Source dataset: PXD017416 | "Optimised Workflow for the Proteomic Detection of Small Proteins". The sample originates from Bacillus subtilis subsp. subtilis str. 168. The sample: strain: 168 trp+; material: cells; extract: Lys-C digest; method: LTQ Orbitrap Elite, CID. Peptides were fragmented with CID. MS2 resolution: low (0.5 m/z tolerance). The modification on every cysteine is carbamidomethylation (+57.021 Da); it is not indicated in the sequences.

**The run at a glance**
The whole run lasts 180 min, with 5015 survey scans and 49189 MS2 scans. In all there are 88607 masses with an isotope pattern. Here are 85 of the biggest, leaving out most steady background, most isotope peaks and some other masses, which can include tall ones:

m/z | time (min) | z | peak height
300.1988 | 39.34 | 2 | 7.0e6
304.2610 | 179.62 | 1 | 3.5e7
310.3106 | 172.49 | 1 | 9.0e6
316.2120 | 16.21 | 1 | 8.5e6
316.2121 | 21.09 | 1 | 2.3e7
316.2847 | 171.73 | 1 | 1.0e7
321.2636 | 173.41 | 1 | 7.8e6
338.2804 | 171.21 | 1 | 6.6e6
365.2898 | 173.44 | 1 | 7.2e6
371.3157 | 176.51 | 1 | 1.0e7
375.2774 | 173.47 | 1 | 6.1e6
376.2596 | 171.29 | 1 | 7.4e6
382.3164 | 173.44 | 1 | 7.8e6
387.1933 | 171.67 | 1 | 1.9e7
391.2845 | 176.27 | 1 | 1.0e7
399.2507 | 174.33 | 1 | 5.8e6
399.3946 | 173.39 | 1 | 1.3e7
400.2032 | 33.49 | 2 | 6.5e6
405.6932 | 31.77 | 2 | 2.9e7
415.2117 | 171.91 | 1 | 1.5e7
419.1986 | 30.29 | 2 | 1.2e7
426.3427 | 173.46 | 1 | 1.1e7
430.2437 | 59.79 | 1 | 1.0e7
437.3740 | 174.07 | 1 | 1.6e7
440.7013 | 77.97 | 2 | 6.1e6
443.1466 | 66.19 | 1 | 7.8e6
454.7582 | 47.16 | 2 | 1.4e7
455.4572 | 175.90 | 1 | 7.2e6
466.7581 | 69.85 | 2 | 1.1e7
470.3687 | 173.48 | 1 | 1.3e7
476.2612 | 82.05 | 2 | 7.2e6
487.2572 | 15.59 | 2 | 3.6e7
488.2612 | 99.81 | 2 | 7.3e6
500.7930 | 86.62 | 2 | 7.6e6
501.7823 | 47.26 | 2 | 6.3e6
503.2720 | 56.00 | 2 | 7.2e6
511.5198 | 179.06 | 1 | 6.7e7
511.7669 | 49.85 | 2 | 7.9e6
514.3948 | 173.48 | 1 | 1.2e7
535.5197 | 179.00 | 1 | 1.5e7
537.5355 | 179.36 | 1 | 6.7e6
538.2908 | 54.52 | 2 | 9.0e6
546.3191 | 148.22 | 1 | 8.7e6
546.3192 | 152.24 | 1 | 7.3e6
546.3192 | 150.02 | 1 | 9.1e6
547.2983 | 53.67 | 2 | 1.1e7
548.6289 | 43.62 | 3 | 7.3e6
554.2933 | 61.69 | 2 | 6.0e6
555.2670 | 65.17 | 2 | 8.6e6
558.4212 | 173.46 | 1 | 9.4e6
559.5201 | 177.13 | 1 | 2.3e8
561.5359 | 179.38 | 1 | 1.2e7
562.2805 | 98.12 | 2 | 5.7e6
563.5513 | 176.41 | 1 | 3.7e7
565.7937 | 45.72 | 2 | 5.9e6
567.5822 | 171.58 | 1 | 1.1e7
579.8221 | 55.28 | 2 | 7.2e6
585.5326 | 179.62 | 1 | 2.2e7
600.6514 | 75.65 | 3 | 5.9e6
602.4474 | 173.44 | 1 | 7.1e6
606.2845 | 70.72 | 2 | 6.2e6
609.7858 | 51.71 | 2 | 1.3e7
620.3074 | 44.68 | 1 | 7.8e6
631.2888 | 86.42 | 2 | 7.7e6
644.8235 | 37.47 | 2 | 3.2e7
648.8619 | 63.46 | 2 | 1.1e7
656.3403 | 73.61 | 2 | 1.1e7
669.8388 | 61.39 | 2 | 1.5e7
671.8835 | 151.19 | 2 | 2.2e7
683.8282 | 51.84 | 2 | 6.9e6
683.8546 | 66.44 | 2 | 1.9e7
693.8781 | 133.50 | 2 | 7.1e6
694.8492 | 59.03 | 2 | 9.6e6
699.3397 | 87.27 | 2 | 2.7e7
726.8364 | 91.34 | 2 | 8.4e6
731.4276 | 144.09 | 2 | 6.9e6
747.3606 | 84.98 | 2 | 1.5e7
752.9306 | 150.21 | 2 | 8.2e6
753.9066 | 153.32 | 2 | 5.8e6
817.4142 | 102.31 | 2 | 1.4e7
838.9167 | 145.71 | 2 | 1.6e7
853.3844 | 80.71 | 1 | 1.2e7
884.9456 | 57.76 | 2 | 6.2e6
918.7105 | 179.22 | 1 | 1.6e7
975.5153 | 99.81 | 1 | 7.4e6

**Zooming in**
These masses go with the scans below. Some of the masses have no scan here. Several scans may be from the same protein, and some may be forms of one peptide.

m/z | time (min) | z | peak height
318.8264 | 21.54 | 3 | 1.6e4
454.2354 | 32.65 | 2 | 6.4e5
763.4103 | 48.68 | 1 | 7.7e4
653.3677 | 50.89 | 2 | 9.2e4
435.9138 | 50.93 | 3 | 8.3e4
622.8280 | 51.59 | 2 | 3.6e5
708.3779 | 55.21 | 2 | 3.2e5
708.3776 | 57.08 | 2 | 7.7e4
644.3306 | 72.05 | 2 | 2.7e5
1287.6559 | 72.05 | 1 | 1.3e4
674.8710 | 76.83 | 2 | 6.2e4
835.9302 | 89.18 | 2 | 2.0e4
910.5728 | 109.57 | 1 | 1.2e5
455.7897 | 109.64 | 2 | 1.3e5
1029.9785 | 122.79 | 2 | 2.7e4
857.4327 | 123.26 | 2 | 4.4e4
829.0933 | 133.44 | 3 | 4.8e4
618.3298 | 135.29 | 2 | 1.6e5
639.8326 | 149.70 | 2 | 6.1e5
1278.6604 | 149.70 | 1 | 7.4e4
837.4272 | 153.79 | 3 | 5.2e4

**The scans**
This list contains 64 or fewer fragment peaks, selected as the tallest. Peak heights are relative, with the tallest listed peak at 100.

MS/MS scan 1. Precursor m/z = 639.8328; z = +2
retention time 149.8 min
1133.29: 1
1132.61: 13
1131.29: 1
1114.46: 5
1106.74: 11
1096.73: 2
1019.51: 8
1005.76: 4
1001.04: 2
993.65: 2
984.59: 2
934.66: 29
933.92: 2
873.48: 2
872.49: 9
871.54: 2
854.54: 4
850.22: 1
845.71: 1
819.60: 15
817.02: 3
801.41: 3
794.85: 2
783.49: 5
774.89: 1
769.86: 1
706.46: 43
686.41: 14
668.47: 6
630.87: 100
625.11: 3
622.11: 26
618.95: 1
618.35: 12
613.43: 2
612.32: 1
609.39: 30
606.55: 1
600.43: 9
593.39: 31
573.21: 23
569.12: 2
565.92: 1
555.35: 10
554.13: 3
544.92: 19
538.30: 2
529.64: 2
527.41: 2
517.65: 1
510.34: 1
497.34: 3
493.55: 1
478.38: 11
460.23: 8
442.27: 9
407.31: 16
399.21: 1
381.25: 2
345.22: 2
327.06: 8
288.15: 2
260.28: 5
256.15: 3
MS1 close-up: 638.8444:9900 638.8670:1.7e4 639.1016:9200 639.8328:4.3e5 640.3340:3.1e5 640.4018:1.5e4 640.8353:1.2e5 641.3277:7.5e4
Hits:
1) [+43.0058]-ETADILDAFIK (strong)
Fragment annotation: 260.28 = y2 | 407.31 = y3 | 478.38 = y4 | 593.39 = y5 | 706.46 = y6 | 819.60 = y7 | 934.66 = y8 | 1005.76 = y9 | 1106.74 = y10 | 345.22 = b3 | 460.23 = b4 | 573.21 = b5 | 686.41 = b6 | 801.41 = b7 | 872.49 = b8 | 1019.51 = b9 | 1132.61 = b10 | 544.92 = y10-H2O 2+ | 256.15 = b2-H2O | 327.06 = b3-H2O | 442.27 = b4-H2O | 555.35 = b5-H2O | 668.47 = b6-H2O | 783.49 = b7-H2O | 854.54 = b8-H2O | 1114.46 = b10-H2O | 630.87 = parent-H2O 2+ | 873.48 = b8 isotope

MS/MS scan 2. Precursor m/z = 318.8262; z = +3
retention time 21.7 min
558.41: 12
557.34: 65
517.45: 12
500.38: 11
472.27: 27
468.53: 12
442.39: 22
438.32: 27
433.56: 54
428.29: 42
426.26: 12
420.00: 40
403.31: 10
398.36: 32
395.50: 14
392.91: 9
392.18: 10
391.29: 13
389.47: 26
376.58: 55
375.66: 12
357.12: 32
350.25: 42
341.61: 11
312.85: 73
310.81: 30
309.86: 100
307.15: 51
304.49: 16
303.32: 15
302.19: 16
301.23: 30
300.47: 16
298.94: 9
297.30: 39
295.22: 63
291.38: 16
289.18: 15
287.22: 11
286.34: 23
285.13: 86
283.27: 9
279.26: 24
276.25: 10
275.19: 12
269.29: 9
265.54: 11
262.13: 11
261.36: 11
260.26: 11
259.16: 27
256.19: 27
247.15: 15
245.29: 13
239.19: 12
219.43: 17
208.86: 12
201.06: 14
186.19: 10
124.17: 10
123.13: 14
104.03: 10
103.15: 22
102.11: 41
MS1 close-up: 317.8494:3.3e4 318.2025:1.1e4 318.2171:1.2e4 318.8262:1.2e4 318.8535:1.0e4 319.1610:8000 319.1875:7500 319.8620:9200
Hits:
1) VRFNMCK (very strong)
Fragment annotation: 307.15 = y2 | 438.32 = y3 | 350.25 = y5 2+ | 428.29 = y6 2+ | 256.19 = b2 | 403.31 = b3 | 517.45 = b4 | 259.16 = b4 2+ | 312.85 = parent-H2O 3+

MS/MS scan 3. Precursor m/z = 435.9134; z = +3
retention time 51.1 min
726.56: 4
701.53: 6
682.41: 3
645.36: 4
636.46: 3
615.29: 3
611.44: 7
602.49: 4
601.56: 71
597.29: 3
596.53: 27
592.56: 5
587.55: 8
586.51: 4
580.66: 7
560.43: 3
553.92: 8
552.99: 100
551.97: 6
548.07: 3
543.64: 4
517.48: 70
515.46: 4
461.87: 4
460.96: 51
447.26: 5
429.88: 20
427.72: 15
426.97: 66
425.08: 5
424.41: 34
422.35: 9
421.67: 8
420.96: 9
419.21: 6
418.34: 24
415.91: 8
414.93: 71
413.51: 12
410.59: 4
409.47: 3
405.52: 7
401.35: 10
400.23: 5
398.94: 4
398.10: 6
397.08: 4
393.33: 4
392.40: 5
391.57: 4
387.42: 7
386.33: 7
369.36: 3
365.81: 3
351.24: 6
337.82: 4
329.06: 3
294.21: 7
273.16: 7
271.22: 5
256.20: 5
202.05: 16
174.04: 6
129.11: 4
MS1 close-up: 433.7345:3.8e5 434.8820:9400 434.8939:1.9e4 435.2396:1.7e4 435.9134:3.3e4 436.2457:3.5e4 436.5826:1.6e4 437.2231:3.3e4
Hits:
1) NSAIFVNISRGK (very strong)
Fragment annotation: 447.26 = y4 | 560.43 = y5 | 460.96 = y8 2+ | 517.48 = y9 2+ | 552.99 = y10 2+ | 596.53 = y11 2+ | 202.05 = b2 | 273.16 = b3 | 386.33 = b4

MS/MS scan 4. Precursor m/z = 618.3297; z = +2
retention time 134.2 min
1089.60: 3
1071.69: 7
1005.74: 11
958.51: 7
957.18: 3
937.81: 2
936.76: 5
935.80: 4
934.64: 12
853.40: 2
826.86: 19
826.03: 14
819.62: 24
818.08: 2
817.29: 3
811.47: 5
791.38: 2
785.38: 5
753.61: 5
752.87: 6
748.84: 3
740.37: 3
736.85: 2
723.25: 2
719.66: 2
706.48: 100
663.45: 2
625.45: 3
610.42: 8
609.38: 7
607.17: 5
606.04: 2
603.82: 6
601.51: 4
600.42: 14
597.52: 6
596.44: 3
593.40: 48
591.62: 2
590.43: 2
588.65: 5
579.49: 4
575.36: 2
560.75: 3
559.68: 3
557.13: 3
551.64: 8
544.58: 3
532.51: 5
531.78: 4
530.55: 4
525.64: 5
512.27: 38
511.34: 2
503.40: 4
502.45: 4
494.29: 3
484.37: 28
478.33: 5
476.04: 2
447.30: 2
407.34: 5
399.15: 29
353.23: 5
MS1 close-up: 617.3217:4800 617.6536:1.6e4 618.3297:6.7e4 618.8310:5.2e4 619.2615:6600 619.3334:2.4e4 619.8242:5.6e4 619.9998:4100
Compared with scan 1, this peptide measures about 43.01 Da lighter. Shared peaks include that scan's y3, y4, y5, y6, y7, y8 and y9. Shifted by that mass: that scan's b10 to 1089.60.
Hits:
1) ETADILDAFIK (very strong)
Fragment annotation: 407.34 = y3 | 478.33 = y4 | 593.40 = y5 | 706.48 = y6 | 819.62 = y7 | 934.64 = y8 | 1005.74 = y9 | 1089.60 = b10 | 575.36 = y5-H2O | 399.15 = b4-H2O | 512.27 = b5-H2O | 625.45 = b6-H2O | 740.37 = b7-H2O | 811.47 = b8-H2O | 958.51 = b9-H2O | 1071.69 = b10-H2O | 935.80 = y8 isotope

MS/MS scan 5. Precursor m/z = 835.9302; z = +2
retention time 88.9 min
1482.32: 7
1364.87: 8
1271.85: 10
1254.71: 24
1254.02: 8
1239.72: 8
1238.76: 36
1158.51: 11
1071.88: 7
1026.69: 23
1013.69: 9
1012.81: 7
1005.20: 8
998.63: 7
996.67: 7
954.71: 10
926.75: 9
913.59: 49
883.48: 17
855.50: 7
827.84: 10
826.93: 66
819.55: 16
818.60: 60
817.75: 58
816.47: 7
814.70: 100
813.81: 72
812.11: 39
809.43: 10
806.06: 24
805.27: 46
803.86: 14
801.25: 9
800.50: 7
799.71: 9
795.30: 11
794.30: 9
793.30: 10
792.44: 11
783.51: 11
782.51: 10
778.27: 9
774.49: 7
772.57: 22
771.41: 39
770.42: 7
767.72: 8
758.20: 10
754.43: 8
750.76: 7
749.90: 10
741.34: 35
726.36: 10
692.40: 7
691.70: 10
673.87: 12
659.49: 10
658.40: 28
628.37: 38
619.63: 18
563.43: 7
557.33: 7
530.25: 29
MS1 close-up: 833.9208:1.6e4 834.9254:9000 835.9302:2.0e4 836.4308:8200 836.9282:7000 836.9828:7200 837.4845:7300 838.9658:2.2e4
Hits:
1) QAAENMLAAIQGQTPK (weak)
2) QAAENMIAAIQGQTPK (weak)
Fragment annotation for the leading candidate: 530.25 = y5 | 658.40 = y6 | 771.41 = y7 | 913.59 = y9 | 1026.69 = y10 | 1271.85 = y12 | 758.20 = b7 | 1013.69 = b10 | 754.43 = y7-NH3 | 1254.71 = y12-NH3 | 628.37 = b6-NH3 | 741.34 = b7-NH3 | 883.48 = b9-NH3 | 996.67 = b10-NH3 | 826.93 = parent-H2O 2+ | 659.49 = y6 isotope | 772.57 = y7 isotope

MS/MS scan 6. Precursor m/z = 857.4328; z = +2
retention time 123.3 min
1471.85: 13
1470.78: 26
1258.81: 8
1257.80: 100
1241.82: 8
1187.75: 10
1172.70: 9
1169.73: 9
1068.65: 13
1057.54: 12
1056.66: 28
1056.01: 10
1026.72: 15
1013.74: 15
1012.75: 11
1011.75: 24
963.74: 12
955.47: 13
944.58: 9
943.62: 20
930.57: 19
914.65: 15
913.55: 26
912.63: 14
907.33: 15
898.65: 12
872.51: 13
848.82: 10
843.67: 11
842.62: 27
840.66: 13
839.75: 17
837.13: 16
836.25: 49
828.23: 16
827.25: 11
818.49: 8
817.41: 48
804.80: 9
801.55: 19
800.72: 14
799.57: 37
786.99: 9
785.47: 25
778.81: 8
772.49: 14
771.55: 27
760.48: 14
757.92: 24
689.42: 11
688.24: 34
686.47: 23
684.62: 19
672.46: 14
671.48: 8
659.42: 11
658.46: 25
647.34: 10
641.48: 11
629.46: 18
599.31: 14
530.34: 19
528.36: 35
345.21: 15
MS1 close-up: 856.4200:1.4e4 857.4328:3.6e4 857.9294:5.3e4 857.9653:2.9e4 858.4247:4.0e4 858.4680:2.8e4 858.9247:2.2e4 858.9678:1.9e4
Hits:
1) [+43.0058]-QAAENMLAAIQGQTPK (weak)
2) [+43.0058]-QAAENMIAAIQGQTPK (very weak)
Fragment annotation for the leading candidate: 345.21 = y3 | 530.34 = y5 | 658.46 = y6 | 771.55 = y7 | 842.62 = y8 | 913.55 = y9 | 1026.72 = y10 | 688.24 = b6 | 801.55 = b7 | 872.51 = b8 | 943.62 = b9 | 1056.66 = b10 | 1241.82 = b12 | 1470.78 = b14 | 641.48 = y6-NH3 | 671.48 = b6-NH3 | 848.82 = parent-H2O 2+ | 659.42 = y6 isotope | 689.42 = b6 isotope | 772.49 = y7 isotope | 843.67 = y8 isotope | 914.65 = y9 isotope | 944.58 = b9 isotope | 1057.54 = b10 isotope

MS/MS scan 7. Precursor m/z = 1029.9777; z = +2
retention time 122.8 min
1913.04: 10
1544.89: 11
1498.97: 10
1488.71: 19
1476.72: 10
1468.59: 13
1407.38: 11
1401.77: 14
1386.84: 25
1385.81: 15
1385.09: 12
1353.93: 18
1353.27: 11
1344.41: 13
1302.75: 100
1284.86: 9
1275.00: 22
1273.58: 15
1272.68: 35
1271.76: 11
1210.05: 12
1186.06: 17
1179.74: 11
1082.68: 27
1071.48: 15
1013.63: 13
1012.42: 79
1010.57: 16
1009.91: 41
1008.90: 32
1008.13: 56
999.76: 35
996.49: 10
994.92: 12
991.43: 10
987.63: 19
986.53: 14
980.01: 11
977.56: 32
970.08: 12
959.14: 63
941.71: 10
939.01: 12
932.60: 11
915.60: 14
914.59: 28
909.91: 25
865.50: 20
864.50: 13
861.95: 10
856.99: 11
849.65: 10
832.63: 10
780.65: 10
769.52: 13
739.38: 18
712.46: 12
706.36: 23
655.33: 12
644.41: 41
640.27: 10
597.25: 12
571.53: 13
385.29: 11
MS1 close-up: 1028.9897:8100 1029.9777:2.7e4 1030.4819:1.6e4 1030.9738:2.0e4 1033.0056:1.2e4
Hits:
1) [+43.0058]-VVSNQSVGYDNFDIEAMK (strong)
Fragment annotation: 706.36 = y6 | 1082.68 = y9 | 1302.75 = y11 | 1401.77 = y12 | 1488.71 = y13 | 959.14 = y17 2+ | 571.53 = b5 | 977.56 = b9 | 1353.93 = b12 | 1468.59 = b13 | 1913.04 = b17 | 640.27 = b6-H2O | 739.38 = b7-H2O

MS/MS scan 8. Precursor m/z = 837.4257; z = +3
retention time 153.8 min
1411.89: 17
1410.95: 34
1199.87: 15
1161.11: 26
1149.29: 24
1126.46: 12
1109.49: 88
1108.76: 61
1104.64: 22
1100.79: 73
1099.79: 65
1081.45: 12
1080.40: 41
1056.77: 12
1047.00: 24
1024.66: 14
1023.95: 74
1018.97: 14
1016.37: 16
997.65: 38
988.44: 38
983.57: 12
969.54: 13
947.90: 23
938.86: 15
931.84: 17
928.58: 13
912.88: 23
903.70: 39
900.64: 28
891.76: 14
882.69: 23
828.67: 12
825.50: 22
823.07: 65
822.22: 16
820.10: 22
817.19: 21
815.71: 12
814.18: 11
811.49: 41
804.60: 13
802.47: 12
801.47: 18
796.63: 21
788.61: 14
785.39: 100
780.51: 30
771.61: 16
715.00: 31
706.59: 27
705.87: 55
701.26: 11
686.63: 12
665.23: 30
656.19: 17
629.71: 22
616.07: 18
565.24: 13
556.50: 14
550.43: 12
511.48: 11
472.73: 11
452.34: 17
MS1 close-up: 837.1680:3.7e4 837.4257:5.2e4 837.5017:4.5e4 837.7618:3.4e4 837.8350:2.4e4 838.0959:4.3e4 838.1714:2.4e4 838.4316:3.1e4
Hits:
1) [+43.0058]-VAPYLNSLVQDDITIGIYDTEK (very weak)
Fragment annotation: 825.50 = y7 | 1018.97 = y18 2+ | 1100.79 = y19 2+ | 1149.29 = y20 2+ | 701.26 = b6 | 928.58 = b17 2+ | 983.57 = b9-NH3

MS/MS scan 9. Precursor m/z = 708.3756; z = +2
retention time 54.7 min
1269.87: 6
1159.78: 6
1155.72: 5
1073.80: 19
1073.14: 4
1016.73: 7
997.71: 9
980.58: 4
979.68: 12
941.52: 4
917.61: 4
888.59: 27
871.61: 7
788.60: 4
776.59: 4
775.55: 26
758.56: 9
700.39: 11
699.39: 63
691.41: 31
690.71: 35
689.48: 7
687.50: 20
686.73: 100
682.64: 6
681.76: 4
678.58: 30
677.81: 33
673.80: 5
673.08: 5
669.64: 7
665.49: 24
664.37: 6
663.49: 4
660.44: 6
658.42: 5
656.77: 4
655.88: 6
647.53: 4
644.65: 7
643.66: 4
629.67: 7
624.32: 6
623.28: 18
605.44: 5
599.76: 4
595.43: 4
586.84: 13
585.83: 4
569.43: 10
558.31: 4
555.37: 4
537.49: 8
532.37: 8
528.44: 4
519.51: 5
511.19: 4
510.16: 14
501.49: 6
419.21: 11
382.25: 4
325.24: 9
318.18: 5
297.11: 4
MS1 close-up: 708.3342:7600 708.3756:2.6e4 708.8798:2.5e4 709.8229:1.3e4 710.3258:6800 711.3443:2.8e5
Hits:
1) ENVGQIDQITK[+43.0058]K (strong)
Fragment annotation: 318.18 = y2 | 419.21 = y3 | 532.37 = y4 | 660.44 = y5 | 775.55 = y6 | 888.59 = y7 | 1016.73 = y8 | 1073.80 = y9 | 537.49 = y9 2+ | 586.84 = y10 2+ | 528.44 = b5 | 997.71 = b9 | 758.56 = y6-NH3 | 871.61 = y7-NH3 | 1155.72 = y10-NH3 | 325.24 = b3-H2O | 382.25 = b4-H2O | 510.16 = b5-H2O | 623.28 = b6-H2O | 979.68 = b9-H2O | 699.39 = parent-H2O 2+ | 776.59 = y6 isotope

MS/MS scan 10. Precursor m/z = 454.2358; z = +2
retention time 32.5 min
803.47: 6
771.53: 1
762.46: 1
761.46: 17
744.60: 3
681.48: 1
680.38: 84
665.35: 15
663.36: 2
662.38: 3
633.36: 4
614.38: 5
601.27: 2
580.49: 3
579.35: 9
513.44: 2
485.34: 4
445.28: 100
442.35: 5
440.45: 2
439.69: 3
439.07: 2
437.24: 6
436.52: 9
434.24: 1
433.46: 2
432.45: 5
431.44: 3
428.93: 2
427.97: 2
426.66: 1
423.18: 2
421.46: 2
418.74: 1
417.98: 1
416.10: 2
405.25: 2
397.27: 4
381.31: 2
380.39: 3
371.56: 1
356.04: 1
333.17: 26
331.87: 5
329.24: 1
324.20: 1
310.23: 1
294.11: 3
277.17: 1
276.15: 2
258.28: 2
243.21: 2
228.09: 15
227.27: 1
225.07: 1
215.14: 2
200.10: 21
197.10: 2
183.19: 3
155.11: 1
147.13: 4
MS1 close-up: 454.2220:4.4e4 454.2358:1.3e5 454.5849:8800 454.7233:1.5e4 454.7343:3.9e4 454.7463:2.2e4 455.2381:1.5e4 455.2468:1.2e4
Hits:
1) NLTREFQ (very strong)
Fragment annotation: 147.13 = y1 | 294.11 = y2 | 423.18 = y3 | 579.35 = y4 | 680.38 = y5 | 397.27 = y6 2+ | 228.09 = b2 | 485.34 = b4 | 614.38 = b5 | 761.46 = b6 | 662.38 = y5-H2O | 200.10 = a2 | 445.28 = parent-H2O 2+ | 580.49 = y4 isotope | 681.48 = y5 isotope | 762.46 = b6 isotope

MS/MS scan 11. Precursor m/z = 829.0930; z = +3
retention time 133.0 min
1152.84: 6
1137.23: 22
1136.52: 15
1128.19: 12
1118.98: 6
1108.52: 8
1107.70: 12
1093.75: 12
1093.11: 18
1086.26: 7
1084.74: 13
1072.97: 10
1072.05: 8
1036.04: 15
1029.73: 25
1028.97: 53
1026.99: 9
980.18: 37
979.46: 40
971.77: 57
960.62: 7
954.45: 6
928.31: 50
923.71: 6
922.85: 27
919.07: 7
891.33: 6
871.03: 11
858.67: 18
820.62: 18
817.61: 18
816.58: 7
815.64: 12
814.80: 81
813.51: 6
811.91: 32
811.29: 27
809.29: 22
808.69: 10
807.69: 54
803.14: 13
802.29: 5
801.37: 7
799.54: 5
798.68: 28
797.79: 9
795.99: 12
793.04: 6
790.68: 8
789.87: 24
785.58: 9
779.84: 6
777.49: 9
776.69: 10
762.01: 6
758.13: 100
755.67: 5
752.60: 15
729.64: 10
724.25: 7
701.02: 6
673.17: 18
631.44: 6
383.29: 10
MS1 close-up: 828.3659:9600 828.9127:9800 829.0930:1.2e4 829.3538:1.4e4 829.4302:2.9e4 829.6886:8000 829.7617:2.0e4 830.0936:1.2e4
Hits:
1) [+43.0058]-GISDQSNLLGLNAAIEAARAGESGK (very weak)
Fragment annotation: 673.17 = y14 2+ | 758.13 = y16 2+ | 814.80 = y17 2+ | 928.31 = y19 2+ | 1036.04 = y21 2+ | 631.44 = b6 | 858.67 = b8 | 1028.97 = b10 | 820.62 = b16 2+ | 811.91 = b16-H2O 2+ | 971.77 = b9 or y20 2+

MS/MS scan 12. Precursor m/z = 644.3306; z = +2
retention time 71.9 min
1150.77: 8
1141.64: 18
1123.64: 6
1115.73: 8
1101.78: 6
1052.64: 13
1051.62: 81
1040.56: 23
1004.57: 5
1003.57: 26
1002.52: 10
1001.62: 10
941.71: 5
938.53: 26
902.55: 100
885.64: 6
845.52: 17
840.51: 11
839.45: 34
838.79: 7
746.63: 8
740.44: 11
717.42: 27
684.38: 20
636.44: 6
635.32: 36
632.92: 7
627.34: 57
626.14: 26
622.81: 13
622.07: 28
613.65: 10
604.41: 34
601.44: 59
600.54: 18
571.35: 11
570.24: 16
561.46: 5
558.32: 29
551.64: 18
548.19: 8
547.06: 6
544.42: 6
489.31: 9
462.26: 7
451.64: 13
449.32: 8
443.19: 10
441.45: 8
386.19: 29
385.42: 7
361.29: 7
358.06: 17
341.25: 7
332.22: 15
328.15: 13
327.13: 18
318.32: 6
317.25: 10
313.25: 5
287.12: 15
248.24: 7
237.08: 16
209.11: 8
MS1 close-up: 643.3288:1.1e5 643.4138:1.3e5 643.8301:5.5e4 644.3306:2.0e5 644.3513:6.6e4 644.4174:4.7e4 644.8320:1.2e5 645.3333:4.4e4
Hits:
1) [+43.0058]-ENVGQIDQITK (strong)
Fragment annotation: 248.24 = y2 | 361.29 = y3 | 489.31 = y4 | 604.41 = y5 | 717.42 = y6 | 845.52 = y7 | 902.55 = y8 | 1001.62 = y9 | 1115.73 = y10 | 558.32 = y10 2+ | 287.12 = b2 | 386.19 = b3 | 443.19 = b4 | 684.38 = b6 | 1040.56 = b9 | 1141.64 = b10 | 885.64 = y8-NH3 | 1123.64 = b10-H2O | 635.32 = parent-H2O 2+

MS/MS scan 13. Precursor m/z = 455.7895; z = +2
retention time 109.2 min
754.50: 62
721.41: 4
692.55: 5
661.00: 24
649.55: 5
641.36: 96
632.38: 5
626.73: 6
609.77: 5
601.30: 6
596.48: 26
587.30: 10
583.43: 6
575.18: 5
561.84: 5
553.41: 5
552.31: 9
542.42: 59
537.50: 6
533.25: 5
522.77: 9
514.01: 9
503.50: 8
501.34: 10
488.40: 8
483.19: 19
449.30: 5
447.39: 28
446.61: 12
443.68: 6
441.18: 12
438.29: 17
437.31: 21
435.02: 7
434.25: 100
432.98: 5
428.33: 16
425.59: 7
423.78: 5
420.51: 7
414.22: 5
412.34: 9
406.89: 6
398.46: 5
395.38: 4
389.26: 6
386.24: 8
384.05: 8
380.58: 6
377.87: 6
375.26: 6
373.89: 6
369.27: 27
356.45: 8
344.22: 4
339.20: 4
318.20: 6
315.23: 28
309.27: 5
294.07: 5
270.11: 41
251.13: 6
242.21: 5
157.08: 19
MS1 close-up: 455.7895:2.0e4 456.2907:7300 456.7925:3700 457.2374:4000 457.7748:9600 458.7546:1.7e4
Hits:
1) [+43.0058]-LLVNIPAK (strong)
Fragment annotation: 315.23 = y3 | 428.33 = y4 | 542.42 = y5 | 641.36 = y6 | 754.50 = y7 | 157.08 = b1 | 270.11 = b2 | 369.27 = b3 | 483.19 = b4 | 596.48 = b5 | 242.21 = a2 | 446.61 = parent-H2O 2+

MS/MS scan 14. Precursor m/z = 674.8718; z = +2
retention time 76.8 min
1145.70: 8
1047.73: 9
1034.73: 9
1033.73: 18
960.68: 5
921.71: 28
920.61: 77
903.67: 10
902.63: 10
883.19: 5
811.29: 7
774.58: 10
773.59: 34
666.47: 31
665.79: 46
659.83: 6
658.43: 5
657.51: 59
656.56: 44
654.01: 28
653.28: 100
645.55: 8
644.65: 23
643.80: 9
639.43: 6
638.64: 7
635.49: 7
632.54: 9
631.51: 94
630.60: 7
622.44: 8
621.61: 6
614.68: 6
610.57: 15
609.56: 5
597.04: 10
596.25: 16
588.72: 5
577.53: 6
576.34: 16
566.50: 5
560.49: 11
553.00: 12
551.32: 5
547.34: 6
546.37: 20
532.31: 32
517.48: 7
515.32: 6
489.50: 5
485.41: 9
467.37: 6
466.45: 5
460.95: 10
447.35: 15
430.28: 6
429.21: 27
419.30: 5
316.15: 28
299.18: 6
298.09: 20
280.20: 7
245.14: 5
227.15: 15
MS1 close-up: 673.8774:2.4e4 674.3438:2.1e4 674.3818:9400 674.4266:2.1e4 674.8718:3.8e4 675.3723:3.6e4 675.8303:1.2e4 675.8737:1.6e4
Against scan 3, the neutral mass is about 43.01 Da heavier. Shared peaks include that scan's y4, y5, y8 2+, y9 2+ and y10 2+. Moved by the same mass: that scan's b2 to 245.14, b3 to 316.15, b4 to 429.21.
Hits:
1) [+43.0058]-NSAIFVNISRGK (strong)
Fragment annotation: 447.35 = y4 | 560.49 = y5 | 773.59 = y7 | 920.61 = y8 | 460.95 = y8 2+ | 1033.73 = y9 | 517.48 = y9 2+ | 553.00 = y10 2+ | 245.14 = b2 | 316.15 = b3 | 429.21 = b4 | 576.34 = b5 | 1145.70 = b10 | 227.15 = b2-H2O | 298.09 = b3-H2O | 657.51 = b6-H2O or y6-NH3 | 902.63 = b8 or y8-H2O | 665.79 = parent-H2O 2+ | 577.53 = b5 isotope | 774.58 = y7 isotope | 921.71 = y8 isotope | 1034.73 = y9 isotope

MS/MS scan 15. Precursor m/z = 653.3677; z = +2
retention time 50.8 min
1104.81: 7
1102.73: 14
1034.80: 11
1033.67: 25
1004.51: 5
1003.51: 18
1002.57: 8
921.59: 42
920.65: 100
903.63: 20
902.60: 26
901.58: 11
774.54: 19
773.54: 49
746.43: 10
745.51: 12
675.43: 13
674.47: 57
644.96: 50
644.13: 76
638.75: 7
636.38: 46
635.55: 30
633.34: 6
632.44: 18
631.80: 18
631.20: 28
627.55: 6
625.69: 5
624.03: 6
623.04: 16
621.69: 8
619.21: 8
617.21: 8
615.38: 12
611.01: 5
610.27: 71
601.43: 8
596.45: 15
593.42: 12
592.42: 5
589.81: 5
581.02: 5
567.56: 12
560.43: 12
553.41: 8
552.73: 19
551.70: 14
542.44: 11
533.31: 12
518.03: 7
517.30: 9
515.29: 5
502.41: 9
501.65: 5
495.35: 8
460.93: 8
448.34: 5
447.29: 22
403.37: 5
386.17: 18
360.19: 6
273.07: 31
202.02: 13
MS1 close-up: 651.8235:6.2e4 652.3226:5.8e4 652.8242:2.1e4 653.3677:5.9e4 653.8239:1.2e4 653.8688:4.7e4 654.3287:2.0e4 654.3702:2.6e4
The same neutral mass as scan 3, in a different charge state and at about the same time. Recurring here: that scan's b2, b3, b4, y4, y5, y8 2+, y9 2+ and y11 2+.
Hits:
1) NSAIFVNISRGK (very strong)
Fragment annotation: 360.19 = y3 | 447.29 = y4 | 560.43 = y5 | 674.47 = y6 | 773.54 = y7 | 920.65 = y8 | 460.93 = y8 2+ | 1033.67 = y9 | 517.30 = y9 2+ | 1104.81 = y10 | 596.45 = y11 2+ | 202.02 = b2 | 273.07 = b3 | 386.17 = b4 | 533.31 = b5 | 1102.73 = b10 | 542.44 = y5-H2O | 902.60 = y8-H2O | 515.29 = b5-H2O | 615.38 = b6-NH3 | 644.13 = parent-H2O 2+ | 448.34 = y4 isotope | 675.43 = y6 isotope | 774.54 = y7 isotope | 921.59 = y8 isotope | 1034.80 = y9 isotope

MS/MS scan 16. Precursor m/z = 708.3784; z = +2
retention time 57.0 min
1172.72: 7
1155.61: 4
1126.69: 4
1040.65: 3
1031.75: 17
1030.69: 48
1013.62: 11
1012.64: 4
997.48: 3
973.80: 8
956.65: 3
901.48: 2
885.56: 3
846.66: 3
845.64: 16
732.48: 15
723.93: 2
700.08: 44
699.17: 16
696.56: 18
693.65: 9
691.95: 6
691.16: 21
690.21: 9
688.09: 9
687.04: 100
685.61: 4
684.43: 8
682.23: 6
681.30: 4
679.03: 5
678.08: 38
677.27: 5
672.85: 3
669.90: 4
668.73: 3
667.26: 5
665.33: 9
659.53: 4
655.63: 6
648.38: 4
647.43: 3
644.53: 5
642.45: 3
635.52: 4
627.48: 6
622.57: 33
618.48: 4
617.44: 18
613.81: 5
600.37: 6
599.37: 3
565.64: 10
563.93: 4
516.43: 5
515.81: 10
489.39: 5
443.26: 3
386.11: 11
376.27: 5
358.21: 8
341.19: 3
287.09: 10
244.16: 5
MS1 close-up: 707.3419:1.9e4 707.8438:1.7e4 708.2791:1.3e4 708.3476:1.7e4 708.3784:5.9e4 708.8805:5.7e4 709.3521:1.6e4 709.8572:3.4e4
Compared with scan 12, the neutral mass is about 128.10 Da heavier. Shared peaks include scan 12's b2, b3, b4, b6 and b9. Moved by the same mass: that scan's y2 to 376.27 (y3 here), y3 to 489.39 (y4 here), y4 to 617.44 (y5 here), y5 to 732.48 (y6 here), y6 to 845.64 (y7 here).
Hits:
1) [+43.0058]-ENVGQIDQITKK (strong)
Fragment annotation: 376.27 = y3 | 489.39 = y4 | 617.44 = y5 | 732.48 = y6 | 845.64 = y7 | 1030.69 = y9 | 515.81 = y9 2+ | 565.64 = y10 2+ | 622.57 = y11 2+ | 287.09 = b2 | 386.11 = b3 | 443.26 = b4 | 684.43 = b6 | 1040.65 = b9 | 599.37 = y5-H2O | 600.37 = y5-NH3 | 956.65 = y8-NH3 | 1013.62 = y9-NH3 | 667.26 = b6-NH3 | 358.21 = a3 | 618.48 = y5 isotope | 685.61 = b6 isotope | 846.66 = y7 isotope | 1031.75 = y9 isotope

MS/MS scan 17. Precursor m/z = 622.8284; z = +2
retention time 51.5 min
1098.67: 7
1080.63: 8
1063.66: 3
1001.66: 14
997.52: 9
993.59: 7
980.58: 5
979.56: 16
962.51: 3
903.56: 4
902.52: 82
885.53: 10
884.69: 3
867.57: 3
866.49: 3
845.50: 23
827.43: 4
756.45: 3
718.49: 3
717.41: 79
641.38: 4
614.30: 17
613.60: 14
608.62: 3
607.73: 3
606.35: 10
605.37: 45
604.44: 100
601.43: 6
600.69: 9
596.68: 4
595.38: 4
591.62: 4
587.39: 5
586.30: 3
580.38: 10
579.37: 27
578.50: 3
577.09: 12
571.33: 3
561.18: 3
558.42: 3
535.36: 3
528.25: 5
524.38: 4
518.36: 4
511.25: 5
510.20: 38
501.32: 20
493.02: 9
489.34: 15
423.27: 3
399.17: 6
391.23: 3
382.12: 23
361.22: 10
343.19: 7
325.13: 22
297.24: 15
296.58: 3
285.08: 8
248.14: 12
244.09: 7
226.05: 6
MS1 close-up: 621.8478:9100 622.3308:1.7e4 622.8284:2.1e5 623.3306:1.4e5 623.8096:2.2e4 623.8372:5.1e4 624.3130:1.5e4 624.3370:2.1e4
Relative to scan 12, this peptide measures about 43.00 Da lighter. Shared peaks include that scan's y3, y4, y5, y6, y7, y8, y9 and y10 2+. Moved by the same mass: that scan's b2 to 244.09, b3 to 343.19, b6 to 641.38, b9 to 997.52.
Hits:
1) ENVGQIDQITK (very strong)
Fragment annotation: 248.14 = y2 | 361.22 = y3 | 489.34 = y4 | 604.44 = y5 | 717.41 = y6 | 845.50 = y7 | 423.27 = y7 2+ | 902.52 = y8 | 1001.66 = y9 | 501.32 = y9 2+ | 558.42 = y10 2+ | 244.09 = b2 | 343.19 = b3 | 528.25 = b5 | 641.38 = b6 | 756.45 = b7 | 997.52 = b9 | 586.30 = y5-H2O | 587.39 = y5-NH3 | 827.43 = y7-H2O | 885.53 = y8-NH3 | 226.05 = b2-H2O | 325.13 = b3-H2O | 382.12 = b4-H2O | 510.20 = b5-H2O | 866.49 = b8-H2O | 979.56 = b9-H2O | 1080.63 = b10-H2O | 605.37 = y5 isotope | 718.49 = y6 isotope | 903.56 = y8 isotope

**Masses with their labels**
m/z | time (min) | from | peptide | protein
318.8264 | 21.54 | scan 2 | VRFNMCK | yvcT
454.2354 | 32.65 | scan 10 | NLTREFQ | yvcT
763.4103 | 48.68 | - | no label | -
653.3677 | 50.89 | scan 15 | NSAIFVNISRGK | yvcT
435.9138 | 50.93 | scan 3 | NSAIFVNISRGK | yvcT
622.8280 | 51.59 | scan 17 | ENVGQIDQITK | yfmS
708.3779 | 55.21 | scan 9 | ENVGQIDQITK[+43.0058]K | yfmS
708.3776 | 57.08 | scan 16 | [+43.0058]-ENVGQIDQITKK | yfmS
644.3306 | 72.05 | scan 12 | [+43.0058]-ENVGQIDQITK | yfmS
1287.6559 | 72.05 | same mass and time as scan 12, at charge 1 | [+43.0058]-ENVGQIDQITK | yfmS
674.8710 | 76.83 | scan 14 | [+43.0058]-NSAIFVNISRGK | yvcT
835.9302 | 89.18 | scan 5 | QAAENMLAAIQGQTPK (I or L uncertain) | yvcT
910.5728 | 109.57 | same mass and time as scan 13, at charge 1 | [+43.0058]-LLVNIPAK | yfmS
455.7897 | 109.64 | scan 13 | [+43.0058]-LLVNIPAK | yfmS
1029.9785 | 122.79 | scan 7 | [+43.0058]-VVSNQSVGYDNFDIEAMK | yvcT
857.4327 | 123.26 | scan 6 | [+43.0058]-QAAENMLAAIQGQTPK (I or L uncertain) | yvcT
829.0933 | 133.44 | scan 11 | [+43.0058]-GISDQSNLLGLNAAIEAARAGESGK (only a guess) | yfmS, if the peptide is right
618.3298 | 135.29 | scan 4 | ETADILDAFIK | yfmS
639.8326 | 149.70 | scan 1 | [+43.0058]-ETADILDAFIK | yfmS
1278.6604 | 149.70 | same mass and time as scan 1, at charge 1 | [+43.0058]-ETADILDAFIK | yfmS
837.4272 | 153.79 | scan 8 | [+43.0058]-VAPYLNSLVQDDITIGIYDTEK (only a guess) | yfmS, if the peptide is right

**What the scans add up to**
- Scans 1, 4, 9, 12, 13, 16 and 17: 4 peptides of Putative sensory transducer protein YfmS (yfmS, O06477). These scans cover residues 10-20, 43-50 and 221-232 of its 286 residues. Scans 8 and 11 may belong here too.
- Scans 2, 3, 5, 6, 7, 10, 14 and 15: 5 peptides of Probable 2-ketogluconate reductase (yvcT, O32264). These scans cover residues 72-89, 231-242 and 296-325 of its 325 residues.